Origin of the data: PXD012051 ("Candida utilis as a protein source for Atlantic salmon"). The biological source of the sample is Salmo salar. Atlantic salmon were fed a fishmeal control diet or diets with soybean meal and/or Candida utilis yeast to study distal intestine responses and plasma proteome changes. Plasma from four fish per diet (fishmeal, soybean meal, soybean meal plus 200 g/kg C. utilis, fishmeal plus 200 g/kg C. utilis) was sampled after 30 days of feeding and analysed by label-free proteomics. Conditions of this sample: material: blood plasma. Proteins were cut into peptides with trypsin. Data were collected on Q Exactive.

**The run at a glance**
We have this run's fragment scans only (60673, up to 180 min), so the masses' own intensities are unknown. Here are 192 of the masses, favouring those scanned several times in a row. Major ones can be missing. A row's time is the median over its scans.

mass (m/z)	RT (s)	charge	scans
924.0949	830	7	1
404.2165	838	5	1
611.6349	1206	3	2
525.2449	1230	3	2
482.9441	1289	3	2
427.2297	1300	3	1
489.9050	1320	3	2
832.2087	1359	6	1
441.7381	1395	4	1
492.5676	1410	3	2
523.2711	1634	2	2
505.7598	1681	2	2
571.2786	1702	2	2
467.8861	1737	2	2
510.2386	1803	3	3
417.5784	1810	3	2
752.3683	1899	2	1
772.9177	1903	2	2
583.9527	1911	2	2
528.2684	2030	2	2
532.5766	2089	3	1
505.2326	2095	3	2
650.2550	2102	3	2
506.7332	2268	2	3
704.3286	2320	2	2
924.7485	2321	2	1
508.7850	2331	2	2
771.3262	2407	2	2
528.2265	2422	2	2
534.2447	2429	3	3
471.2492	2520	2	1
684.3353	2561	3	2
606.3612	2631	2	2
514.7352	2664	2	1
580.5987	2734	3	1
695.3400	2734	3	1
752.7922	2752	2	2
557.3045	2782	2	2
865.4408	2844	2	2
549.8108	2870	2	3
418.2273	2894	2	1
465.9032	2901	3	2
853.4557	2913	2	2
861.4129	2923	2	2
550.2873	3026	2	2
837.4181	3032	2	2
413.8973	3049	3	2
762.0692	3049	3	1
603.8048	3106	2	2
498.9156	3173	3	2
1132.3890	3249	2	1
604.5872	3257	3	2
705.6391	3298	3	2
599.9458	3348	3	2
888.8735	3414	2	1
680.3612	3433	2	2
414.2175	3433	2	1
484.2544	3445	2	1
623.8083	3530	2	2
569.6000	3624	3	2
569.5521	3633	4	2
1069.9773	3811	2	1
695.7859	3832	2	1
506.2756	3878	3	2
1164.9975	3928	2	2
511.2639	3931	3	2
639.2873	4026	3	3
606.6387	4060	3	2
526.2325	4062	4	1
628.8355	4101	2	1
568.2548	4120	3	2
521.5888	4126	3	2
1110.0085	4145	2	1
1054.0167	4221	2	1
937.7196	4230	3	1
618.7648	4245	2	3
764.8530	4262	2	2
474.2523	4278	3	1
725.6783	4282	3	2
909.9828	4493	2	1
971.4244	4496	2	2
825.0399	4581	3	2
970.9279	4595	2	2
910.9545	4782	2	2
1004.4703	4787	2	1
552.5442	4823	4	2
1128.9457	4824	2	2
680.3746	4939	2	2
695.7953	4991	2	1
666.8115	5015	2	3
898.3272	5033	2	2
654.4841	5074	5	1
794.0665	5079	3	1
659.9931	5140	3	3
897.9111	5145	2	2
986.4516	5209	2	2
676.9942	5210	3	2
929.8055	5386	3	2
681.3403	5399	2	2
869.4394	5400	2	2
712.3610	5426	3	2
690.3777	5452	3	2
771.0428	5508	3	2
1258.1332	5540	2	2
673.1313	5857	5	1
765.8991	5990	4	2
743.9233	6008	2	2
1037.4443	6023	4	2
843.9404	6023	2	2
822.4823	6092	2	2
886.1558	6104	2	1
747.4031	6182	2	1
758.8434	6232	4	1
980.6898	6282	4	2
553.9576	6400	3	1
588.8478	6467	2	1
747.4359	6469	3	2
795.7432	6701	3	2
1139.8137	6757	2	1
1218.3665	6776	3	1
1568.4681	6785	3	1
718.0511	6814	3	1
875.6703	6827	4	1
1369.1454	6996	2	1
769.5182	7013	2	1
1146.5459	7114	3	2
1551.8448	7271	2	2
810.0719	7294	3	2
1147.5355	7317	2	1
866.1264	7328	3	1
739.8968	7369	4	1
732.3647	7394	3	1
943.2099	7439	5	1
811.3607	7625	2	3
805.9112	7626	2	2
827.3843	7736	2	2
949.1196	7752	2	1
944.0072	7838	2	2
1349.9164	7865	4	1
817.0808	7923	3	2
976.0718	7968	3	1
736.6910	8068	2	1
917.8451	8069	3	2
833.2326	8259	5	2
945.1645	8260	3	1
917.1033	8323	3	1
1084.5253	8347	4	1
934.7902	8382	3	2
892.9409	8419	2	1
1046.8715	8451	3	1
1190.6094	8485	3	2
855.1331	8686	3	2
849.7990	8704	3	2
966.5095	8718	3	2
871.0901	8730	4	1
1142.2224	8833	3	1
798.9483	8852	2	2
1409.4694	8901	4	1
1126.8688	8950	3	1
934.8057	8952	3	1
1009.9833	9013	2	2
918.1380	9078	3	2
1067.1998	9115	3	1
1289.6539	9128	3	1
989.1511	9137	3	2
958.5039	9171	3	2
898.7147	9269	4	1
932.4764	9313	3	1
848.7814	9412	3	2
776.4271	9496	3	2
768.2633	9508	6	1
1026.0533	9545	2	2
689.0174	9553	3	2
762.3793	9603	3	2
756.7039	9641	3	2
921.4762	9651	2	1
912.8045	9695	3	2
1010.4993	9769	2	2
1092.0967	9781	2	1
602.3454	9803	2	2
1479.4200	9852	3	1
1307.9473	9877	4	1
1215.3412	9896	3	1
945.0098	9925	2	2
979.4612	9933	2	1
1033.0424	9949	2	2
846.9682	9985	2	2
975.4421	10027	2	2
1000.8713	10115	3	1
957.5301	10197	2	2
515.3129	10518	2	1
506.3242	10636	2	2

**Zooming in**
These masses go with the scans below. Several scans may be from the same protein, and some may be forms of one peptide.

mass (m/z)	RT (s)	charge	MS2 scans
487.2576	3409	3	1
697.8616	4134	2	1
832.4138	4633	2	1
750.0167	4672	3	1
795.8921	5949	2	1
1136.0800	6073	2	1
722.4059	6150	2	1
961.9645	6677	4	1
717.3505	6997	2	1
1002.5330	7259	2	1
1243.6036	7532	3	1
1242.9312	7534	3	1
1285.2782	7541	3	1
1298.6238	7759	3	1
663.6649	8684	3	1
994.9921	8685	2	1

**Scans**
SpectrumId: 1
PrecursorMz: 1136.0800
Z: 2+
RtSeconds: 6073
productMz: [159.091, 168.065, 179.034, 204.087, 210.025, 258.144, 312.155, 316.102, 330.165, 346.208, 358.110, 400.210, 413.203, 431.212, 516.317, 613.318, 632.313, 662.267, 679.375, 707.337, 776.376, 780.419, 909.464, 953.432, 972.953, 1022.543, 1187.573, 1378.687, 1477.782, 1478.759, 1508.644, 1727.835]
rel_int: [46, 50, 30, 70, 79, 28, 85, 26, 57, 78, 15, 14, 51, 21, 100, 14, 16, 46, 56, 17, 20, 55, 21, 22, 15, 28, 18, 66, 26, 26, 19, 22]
Proposed sequence: ISELTSYVNNQIETYGIAQK (fairly confident)
Protein: Apolipoprotein B-100 (apoba, A0A1S3SQ44)
Labelled peaks:
mz,ion
346.21,y3
516.32,y5
679.38,y6
780.42,y7
909.46,y8
1022.54,y9
1378.69,y12
1477.78,y13
1727.84,y15
330.17,b3
258.14,y2-NH3
312.16,b3-H2O
613.32,b6-H2O
776.38,b7-H2O
431.21,internal-SELT

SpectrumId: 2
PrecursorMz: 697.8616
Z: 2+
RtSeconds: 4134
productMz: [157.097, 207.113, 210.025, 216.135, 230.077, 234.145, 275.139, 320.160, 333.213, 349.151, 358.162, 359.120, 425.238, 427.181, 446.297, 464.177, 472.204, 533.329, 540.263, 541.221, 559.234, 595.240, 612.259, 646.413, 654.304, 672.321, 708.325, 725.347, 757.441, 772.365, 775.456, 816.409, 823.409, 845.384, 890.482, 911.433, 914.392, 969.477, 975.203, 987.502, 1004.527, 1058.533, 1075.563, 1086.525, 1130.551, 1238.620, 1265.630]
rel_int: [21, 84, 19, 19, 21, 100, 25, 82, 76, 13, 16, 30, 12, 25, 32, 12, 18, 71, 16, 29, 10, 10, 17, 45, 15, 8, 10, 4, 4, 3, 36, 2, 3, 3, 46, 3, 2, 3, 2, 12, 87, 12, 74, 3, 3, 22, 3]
Proposed sequence: GVYANDELSIVSK (confident)
Protein: Apolipoprotein B-100 (apoba, A0A1S3SQ44)
Labelled peaks:
mz,ion
234.15,y2
333.21,y3
446.30,y4
533.33,y5
646.41,y6
775.46,y7
890.48,y8
1004.53,y9
1075.56,y10
1238.62,y11
157.10,b2
320.16,b3
216.14,y2-H2O
757.44,y7-H2O
987.50,y9-NH3
1058.53,y10-NH3
230.08,internal-ND
349.15,internal-YAN
358.16,internal-DEL
359.12,internal-NDE
464.18,internal-YAND
472.20,internal-NDEL

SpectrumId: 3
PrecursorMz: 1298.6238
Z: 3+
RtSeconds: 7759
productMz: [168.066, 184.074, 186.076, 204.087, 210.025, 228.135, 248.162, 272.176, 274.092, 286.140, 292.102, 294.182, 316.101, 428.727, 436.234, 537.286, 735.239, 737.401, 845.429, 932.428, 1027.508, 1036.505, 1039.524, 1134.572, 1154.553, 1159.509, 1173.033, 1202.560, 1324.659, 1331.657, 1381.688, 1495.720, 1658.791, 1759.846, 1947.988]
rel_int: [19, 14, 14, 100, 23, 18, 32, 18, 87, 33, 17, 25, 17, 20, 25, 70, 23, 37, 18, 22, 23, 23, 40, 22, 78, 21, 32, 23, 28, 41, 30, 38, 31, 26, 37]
Proposed sequence: N[+0.9840]GLVTSGTNSLQC[+57.0215]SPLTFENIYNGGIDSSGASLTSTTK at M+1 (fairly confident)
Protein: Apolipoprotein B-100 (apoba, A0A1S3SQ44)
Labelled peaks:
mz,ion
248.16,y2
436.23,y4
537.29,y5
737.40,y7
1039.52,y11
1154.55,y12
1324.66,y14
1381.69,y15
1495.72,y16
1658.79,y17
286.14,b3
932.43,b10
1027.51,b11-H2O
228.14,internal-NI

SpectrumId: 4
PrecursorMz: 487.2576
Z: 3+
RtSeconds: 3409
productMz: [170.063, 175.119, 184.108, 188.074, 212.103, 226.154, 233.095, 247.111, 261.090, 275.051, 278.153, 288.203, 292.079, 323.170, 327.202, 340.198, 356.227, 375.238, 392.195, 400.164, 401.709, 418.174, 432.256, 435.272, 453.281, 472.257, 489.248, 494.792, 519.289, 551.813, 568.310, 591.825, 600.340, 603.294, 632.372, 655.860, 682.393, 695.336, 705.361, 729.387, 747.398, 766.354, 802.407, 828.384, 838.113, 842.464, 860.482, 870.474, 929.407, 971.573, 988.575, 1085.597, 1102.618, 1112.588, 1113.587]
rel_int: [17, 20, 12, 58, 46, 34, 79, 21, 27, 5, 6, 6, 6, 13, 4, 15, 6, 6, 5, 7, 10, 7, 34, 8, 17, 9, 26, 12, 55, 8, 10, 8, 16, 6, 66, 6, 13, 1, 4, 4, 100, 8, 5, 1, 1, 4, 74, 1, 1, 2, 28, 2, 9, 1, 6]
Proposed sequence: MEPNKLDLSGSLR (confident)
Protein: Apolipoprotein B-100 (apoba, A0A1S3SQ44)
Labelled peaks:
mz,ion
175.12,y1
288.20,y2
375.24,y3
432.26,y4
519.29,y5
632.37,y6
747.40,y7
860.48,y8
988.58,y9
494.79,y9++
1102.62,y10
551.81,y10++
600.34,y11++
261.09,b2
828.38,b7
729.39,y7-H2O
842.46,y8-H2O
1085.60,y10-NH3
591.83,y11-NH3++
655.86,y12-H2O++
233.10,a2
184.11,internal-PN-CO
212.10,internal-PN
340.20,internal-PNK
356.23,internal-NKL
453.28,internal-PNKL
568.31,internal-PNKLD

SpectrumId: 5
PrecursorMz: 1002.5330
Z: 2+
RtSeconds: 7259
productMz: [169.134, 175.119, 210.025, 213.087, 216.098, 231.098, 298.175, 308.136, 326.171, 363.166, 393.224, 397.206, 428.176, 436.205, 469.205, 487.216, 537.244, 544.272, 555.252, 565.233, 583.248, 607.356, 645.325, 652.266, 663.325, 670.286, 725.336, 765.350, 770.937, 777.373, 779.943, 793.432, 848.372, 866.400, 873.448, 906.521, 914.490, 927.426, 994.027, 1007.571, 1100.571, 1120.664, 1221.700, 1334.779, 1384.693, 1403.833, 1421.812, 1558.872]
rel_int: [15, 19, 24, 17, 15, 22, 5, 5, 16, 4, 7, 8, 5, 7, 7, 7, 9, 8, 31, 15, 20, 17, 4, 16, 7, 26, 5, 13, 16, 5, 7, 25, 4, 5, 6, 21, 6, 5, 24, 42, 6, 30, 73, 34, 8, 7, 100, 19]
Proposed sequence: TENTHSLTLTLWTLAFR (confident)
Protein: Apolipoprotein B-100 (apoba, A0A1S3SQ44)
Labelled peaks:
mz,ion
175.12,y1
393.22,y3
607.36,y5
793.43,y6
906.52,y7
1007.57,y8
1120.66,y9
1221.70,y10
1334.78,y11
1421.81,y12
1558.87,y13
779.94,y13++
231.10,b2
583.25,b5
670.29,b6
770.94,y13-H2O++
213.09,b2-H2O
428.18,b4-H2O
565.23,b5-H2O
652.27,b6-H2O
765.35,b7-H2O
866.40,b8-H2O
555.25,a5
994.03,precursor-NH3++
216.10,internal-NT

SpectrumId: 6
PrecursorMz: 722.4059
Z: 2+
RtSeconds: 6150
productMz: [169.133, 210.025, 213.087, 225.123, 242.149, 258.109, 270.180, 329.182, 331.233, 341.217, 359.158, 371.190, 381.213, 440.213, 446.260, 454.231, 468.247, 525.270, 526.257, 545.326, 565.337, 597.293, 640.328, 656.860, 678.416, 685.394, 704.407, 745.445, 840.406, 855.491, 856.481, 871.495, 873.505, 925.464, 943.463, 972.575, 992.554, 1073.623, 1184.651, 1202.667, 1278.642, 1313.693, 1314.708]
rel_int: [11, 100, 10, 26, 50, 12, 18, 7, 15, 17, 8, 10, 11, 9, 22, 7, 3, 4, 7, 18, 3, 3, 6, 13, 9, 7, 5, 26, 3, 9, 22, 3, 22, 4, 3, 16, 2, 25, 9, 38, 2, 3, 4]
Proposed sequence: IQETVQSLVDALK (confident)
Protein: Apolipoprotein B-100 (apoba, A0A1S3SQ44)
Labelled peaks:
mz,ion
331.23,y3
446.26,y4
545.33,y5
745.45,y7
873.51,y8
972.58,y9
1073.62,y10
1202.67,y11
242.15,b2
371.19,b3
855.49,y8-H2O
856.48,y8-NH3
1184.65,y11-H2O
1313.69,y12-NH3
656.86,y12-H2O++
225.12,b2-NH3
454.23,b4-H2O
258.11,internal-QE
329.18,internal-TVQ
359.16,internal-QET

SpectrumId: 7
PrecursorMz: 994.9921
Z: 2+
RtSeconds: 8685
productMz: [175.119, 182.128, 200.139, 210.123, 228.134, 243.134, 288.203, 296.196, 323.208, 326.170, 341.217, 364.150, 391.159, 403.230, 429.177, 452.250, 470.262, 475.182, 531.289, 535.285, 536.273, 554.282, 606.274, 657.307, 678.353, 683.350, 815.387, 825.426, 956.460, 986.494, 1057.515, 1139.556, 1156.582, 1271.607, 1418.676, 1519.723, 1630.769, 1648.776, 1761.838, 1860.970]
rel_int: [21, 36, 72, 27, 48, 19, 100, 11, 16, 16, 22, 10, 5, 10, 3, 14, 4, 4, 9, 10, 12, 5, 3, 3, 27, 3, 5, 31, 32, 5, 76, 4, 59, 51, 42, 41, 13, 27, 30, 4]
Proposed sequence: QVIETFDVTMFFQDLR (confident)
Protein: Apolipoprotein B-100 (apoba, A0A1S3SQ44)
Labelled peaks:
mz,ion
175.12,y1
288.20,y2
403.23,y3
531.29,y4
678.35,y5
825.43,y6
956.46,y7
1057.52,y8
1156.58,y9
1271.61,y10
1418.68,y11
1519.72,y12
1648.78,y13
1761.84,y14
228.13,b2
341.22,b3
470.26,b4
1139.56,y9-NH3
1630.77,y13-H2O
210.12,b2-H2O
323.21,b3-H2O
452.25,b4-H2O
554.28,b5-NH3
815.39,b7-H2O
200.14,a2
243.13,internal-IE
364.15,internal-TFD
391.16,internal-FQD

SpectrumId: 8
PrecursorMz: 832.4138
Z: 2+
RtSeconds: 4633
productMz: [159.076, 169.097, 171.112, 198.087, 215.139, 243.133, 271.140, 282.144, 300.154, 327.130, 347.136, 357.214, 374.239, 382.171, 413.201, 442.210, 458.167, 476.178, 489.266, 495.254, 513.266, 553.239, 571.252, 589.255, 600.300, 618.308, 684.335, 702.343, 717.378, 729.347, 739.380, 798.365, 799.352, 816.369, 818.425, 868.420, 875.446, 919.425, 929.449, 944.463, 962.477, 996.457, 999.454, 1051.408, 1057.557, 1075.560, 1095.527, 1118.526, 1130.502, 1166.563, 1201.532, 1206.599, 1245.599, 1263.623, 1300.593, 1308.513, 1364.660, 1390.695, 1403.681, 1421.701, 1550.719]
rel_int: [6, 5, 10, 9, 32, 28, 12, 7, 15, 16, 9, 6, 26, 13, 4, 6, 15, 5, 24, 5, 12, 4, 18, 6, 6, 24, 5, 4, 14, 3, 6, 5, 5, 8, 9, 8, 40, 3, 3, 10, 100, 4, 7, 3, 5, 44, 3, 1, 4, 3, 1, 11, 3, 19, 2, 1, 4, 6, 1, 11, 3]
Proposed sequence: LEGTGMISGTVEDNLK (confident)
Protein: Apolipoprotein B-100 (apoba, A0A1S3SQ44)
Labelled peaks:
mz,ion
374.24,y3
489.27,y4
618.31,y5
717.38,y6
818.43,y7
875.45,y8
962.48,y9
1075.56,y10
1206.60,y11
1263.62,y12
1364.66,y13
1421.70,y14
1550.72,y15
243.13,b2
300.15,b3
702.34,b7
357.21,y3-NH3
600.30,y5-H2O
944.46,y9-H2O
1057.56,y10-H2O
1245.60,y12-H2O
1403.68,y14-H2O
282.14,b3-H2O
571.25,b6-H2O
684.34,b7-H2O
215.14,a2
159.08,internal-GT
347.14,internal-GTGM

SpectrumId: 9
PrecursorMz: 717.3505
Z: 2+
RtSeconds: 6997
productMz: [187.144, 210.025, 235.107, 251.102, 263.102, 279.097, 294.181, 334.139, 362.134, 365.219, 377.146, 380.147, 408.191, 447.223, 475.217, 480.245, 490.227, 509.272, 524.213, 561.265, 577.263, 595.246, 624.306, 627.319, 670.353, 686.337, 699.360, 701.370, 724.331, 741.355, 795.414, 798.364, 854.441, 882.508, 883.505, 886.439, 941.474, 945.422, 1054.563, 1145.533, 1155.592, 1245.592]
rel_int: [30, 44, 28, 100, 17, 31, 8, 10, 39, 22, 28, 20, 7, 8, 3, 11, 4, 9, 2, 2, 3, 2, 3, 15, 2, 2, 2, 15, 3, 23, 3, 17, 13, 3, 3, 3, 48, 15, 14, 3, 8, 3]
Proposed sequence: DYTLSINFDFAK (confident)
Protein: Apolipoprotein B-100 (apoba, A0A1S3SQ44)
Labelled peaks:
mz,ion
365.22,y3
480.25,y4
627.32,y5
741.36,y6
854.44,y7
941.47,y8
1054.56,y9
1155.59,y10
279.10,b2
380.15,b3
724.33,y6-NH3
362.13,b3-H2O
475.22,b4-H2O
251.10,a2
235.11,internal-FD-CO
263.10,internal-FD
334.14,internal-DFA
377.15,internal-NFD
490.23,internal-INFD
524.21,internal-NFDF

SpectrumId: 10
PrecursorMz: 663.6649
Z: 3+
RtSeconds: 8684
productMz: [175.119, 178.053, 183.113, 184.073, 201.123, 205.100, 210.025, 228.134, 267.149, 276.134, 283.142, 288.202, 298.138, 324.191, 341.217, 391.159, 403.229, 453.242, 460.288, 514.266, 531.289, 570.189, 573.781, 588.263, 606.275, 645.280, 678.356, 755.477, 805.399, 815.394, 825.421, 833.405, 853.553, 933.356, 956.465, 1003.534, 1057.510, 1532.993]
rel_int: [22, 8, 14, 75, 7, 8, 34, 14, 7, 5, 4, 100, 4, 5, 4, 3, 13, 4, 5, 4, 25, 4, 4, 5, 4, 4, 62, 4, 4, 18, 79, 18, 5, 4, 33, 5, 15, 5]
Same neutral mass as scan 7, in a different charge state and at about the same time. The peaks in common include that scan's y1, y2, y3, y4, y5, y6, y7 and y8.
Proposed sequence: QVIETFDVTMFFQDLR (confident)
Protein: Apolipoprotein B-100 (apoba, A0A1S3SQ44)
Labelled peaks:
mz,ion
175.12,y1
288.20,y2
403.23,y3
531.29,y4
678.36,y5
825.42,y6
956.47,y7
1057.51,y8
228.13,b2
341.22,b3
833.41,b7
514.27,y4-NH3
324.19,b3-NH3
815.39,b7-H2O
183.11,internal-VT-H2O
201.12,internal-VT
276.13,internal-FQ
391.16,internal-FQD

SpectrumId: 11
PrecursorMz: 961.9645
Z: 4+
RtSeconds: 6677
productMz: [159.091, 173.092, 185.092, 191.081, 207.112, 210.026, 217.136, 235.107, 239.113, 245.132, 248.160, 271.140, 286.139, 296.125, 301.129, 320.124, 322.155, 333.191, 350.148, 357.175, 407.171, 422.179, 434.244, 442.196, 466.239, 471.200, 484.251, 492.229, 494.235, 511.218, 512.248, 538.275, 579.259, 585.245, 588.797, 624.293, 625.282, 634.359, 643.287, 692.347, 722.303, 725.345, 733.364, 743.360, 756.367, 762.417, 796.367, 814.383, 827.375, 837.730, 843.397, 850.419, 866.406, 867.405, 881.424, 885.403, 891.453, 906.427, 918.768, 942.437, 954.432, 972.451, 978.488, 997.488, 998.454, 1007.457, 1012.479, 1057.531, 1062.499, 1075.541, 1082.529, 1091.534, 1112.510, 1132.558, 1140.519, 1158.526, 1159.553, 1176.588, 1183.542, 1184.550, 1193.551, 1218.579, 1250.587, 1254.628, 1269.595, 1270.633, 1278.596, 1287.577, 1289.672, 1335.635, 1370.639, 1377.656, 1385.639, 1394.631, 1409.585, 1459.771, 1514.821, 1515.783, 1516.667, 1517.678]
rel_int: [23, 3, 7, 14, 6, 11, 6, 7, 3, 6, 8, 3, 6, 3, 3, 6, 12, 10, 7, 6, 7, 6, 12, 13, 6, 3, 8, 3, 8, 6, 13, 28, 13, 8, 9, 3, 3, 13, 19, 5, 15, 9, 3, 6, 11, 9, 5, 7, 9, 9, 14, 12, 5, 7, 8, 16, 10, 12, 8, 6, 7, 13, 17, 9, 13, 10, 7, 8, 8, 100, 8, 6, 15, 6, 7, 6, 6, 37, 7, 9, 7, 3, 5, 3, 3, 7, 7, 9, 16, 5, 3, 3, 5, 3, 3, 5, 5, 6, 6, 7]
Proposed sequence: ATTTHMLESWESAAHLDNKFDGLLTPSEQSLTWK (confident)
Protein: Apolipoprotein B-100 (apoba, A0A1S3SQ44)
Labelled peaks:
mz,ion
333.19,y2
434.24,y3
634.36,y5
762.42,y6
891.45,y7
978.49,y8
1075.54,y9
538.28,y9++
1176.59,y10
588.80,y10++
1289.67,y11
1459.77,y13
173.09,b2
512.25,b5
643.29,b6
756.37,b7
885.40,b8
972.45,b9
1158.53,b10
1287.58,b11
1516.67,b14
827.38,b15++
998.45,b18++
1062.50,b19++
1193.55,b21++
1278.60,b23++
1385.64,b25++
1057.53,y9-H2O
1159.55,y10-NH3
1270.63,y23-H2O++
1335.64,y24-NH3++
357.18,b4-H2O
494.24,b5-H2O
625.28,b6-H2O
867.41,b8-H2O
954.43,b9-H2O
1140.52,b10-H2O
1184.55,b21-H2O++
1269.60,b23-H2O++
484.25,a5
185.09,internal-PS
217.14,internal-ML-CO
239.11,internal-TH
245.13,internal-ML
286.14,internal-DGL
320.12,internal-FDG
442.20,internal-PSEQ
471.20,internal-TTHM
159.09,immonium W
1517.68,b14 isotope

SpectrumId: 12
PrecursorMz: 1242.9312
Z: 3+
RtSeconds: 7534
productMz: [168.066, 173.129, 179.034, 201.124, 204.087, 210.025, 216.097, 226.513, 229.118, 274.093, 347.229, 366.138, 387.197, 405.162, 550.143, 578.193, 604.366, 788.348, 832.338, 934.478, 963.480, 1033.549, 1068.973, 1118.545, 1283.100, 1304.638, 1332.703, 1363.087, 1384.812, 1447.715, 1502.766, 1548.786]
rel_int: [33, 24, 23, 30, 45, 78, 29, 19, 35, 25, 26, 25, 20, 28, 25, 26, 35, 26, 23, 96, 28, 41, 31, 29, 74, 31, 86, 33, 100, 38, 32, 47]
Proposed sequence: VESQADDATNQAYSLLTGSLNTDGLEVNSEGSLTVK (tentative)
Protein: Apolipoprotein B-100 (apoba, A0A1S3SQ44), if the peptide is right
Labelled peaks:
mz,ion
347.23,y3
604.37,y6
934.48,y9
1033.55,y10
1332.70,y13
1447.72,y14
1548.79,y15
229.12,b2
201.12,a2

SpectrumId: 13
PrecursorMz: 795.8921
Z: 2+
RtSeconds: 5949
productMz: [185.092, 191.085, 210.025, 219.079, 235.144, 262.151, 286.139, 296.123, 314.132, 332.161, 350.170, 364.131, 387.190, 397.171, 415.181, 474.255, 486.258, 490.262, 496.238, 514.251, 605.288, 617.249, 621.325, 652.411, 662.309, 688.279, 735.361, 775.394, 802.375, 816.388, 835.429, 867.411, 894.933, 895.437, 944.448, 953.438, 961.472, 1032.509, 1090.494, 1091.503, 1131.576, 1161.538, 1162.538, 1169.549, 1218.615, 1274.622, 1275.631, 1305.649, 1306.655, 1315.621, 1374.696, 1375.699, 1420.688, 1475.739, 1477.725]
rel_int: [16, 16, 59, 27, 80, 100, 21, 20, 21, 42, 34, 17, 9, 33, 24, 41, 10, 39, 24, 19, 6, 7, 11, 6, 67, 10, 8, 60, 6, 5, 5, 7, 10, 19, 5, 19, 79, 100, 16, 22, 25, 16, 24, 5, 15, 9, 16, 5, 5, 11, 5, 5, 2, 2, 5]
Proposed sequence: LGDSSVAWLGDIDSR (confident)
Protein: Apolipoprotein B-100 (apoba, A0A1S3SQ44)
Labelled peaks:
mz,ion
262.15,y2
490.26,y4
605.29,y5
662.31,y6
775.39,y7
961.47,y8
1032.51,y9
1131.58,y10
1218.62,y11
1305.65,y12
286.14,b3
816.39,b8
944.45,y8-NH3
1306.66,y12 isotope

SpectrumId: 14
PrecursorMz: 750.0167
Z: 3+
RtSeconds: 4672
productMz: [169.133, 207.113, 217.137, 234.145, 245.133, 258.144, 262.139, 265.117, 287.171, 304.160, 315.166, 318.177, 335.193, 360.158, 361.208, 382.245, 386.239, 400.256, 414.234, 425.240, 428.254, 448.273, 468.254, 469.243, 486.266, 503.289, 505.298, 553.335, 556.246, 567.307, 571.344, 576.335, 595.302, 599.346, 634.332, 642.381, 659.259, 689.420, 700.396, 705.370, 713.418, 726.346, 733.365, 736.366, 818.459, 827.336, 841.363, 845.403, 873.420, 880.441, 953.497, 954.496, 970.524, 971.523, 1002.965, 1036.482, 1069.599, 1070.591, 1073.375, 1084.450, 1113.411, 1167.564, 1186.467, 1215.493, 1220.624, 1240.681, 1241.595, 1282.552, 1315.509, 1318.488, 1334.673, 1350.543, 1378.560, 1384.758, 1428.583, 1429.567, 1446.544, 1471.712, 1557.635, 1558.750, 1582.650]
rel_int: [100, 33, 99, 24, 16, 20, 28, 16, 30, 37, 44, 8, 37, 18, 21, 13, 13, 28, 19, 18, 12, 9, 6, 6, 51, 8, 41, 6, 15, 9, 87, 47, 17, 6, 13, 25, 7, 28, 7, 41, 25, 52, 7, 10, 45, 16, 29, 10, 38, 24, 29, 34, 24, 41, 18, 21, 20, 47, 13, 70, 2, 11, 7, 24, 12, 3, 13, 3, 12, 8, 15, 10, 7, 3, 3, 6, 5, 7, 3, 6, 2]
Proposed sequence: IMDAQMSHNC[+57.0215]EIEIAGLTSK (confident)
Protein: Apolipoprotein B-100 (apoba, A0A1S3SQ44)
Labelled peaks:
mz,ion
234.15,y2
335.19,y3
448.27,y4
505.30,y5
576.34,y6
689.42,y7
818.46,y8
1220.62,y11
1334.67,y12
1471.71,y13
736.37,y13++
1558.75,y14
845.40,y15++
245.13,b2
360.16,b3
659.26,b11++
217.14,a2
Looks chimeric with: IGSGLVQEAAPLVDK, 2+, precursor 748.92. Ions: b3 258.14, y2 262.14, b4 315.17, y3 361.21, b5 428.25, y5 571.34, y6 642.38, y7 713.42, y9 970.52

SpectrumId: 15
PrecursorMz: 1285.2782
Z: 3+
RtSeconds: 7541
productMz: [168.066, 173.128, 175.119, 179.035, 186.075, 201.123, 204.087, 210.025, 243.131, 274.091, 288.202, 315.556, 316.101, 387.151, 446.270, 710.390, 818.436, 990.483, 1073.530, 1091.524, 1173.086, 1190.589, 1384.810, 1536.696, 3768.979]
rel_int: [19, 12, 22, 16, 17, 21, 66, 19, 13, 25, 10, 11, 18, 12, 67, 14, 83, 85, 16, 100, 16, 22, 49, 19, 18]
Proposed sequence: IEASSPLGLQTSLYYSAMSESTSEEVTGDGSLDGTIR at M+2 (tentative)
Protein: Apolipoprotein B-100 (apoba, A0A1S3SQ44), if the peptide is right
Labelled peaks:
mz,ion
175.12,y1
288.20,y2
446.27,y4
818.44,y8
990.48,y10
1091.52,y11
1190.59,y12
243.13,b2
1073.53,y11-H2O
173.13,internal-SL-CO
201.12,internal-SL

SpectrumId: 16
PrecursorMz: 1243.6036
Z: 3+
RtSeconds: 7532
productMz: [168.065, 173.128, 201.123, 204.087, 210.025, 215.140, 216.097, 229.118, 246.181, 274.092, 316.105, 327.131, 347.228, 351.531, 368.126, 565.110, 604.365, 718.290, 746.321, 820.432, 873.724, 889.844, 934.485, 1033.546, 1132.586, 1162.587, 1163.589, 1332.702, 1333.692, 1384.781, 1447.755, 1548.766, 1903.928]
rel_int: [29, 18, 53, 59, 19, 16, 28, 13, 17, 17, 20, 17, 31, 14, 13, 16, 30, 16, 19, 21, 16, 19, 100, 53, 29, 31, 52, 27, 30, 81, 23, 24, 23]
Proposed sequence: VESQADDATNQAYSLLTGSLNTDGLEVNSEGSLTVK at M+2 (leaning)
Protein: Apolipoprotein B-100 (apoba, A0A1S3SQ44), if the peptide is right
Labelled peaks:
mz,ion
246.18,y2
347.23,y3
604.37,y6
820.43,y8
934.49,y9
1033.55,y10
1162.59,y11
1332.70,y13
1447.76,y14
1548.77,y15
229.12,b2
201.12,a2
215.14,internal-LT
216.10,internal-SQ
1163.59,y11 isotope

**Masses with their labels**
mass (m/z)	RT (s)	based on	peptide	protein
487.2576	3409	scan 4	MEPNKLDLSGSLR	apoba
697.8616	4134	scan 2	GVYANDELSIVSK	apoba
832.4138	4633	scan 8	LEGTGMISGTVEDNLK	apoba
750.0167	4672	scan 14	IMDAQMSHNC[+57.0215]EIEIAGLTSK	apoba
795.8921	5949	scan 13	LGDSSVAWLGDIDSR	apoba
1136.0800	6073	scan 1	ISELTSYVNNQIETYGIAQK	apoba
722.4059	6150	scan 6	IQETVQSLVDALK	apoba
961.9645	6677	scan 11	ATTTHMLESWESAAHLDNKFDGLLTPSEQSLTWK	apoba
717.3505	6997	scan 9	DYTLSINFDFAK	apoba
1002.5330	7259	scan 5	TENTHSLTLTLWTLAFR	apoba
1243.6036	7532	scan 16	VESQADDATNQAYSLLTGSLNTDGLEVNSEGSLTVK at M+2 (uncertain)	apoba, if the peptide is right
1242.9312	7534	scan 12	VESQADDATNQAYSLLTGSLNTDGLEVNSEGSLTVK (uncertain)	apoba, if the peptide is right
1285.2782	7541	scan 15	IEASSPLGLQTSLYYSAMSESTSEEVTGDGSLDGTIR at M+2 (uncertain)	apoba, if the peptide is right
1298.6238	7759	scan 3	N[+0.9840]GLVTSGTNSLQC[+57.0215]SPLTFENIYNGGIDSSGASLTSTTK at M+1	apoba
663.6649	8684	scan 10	QVIETFDVTMFFQDLR	apoba
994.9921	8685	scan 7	QVIETFDVTMFFQDLR	apoba

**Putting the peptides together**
- Scans 1, 2, 3, 4, 5, 6, 7, 8, 9, 10, 11, 13 and 14: 12 peptides of Apolipoprotein B-100 (apoba, A0A1S3SQ44). These scans cover residues 1365-1380, 1496-1508, 1611-1648, 1712-1728, 1777-1789, 1821-1840, 1910-1943, 2186-2200, 2216-2243, 2317-2329 and 2390-2409 of its 4369 residues. Scans 12, 15 and 16 may belong here too.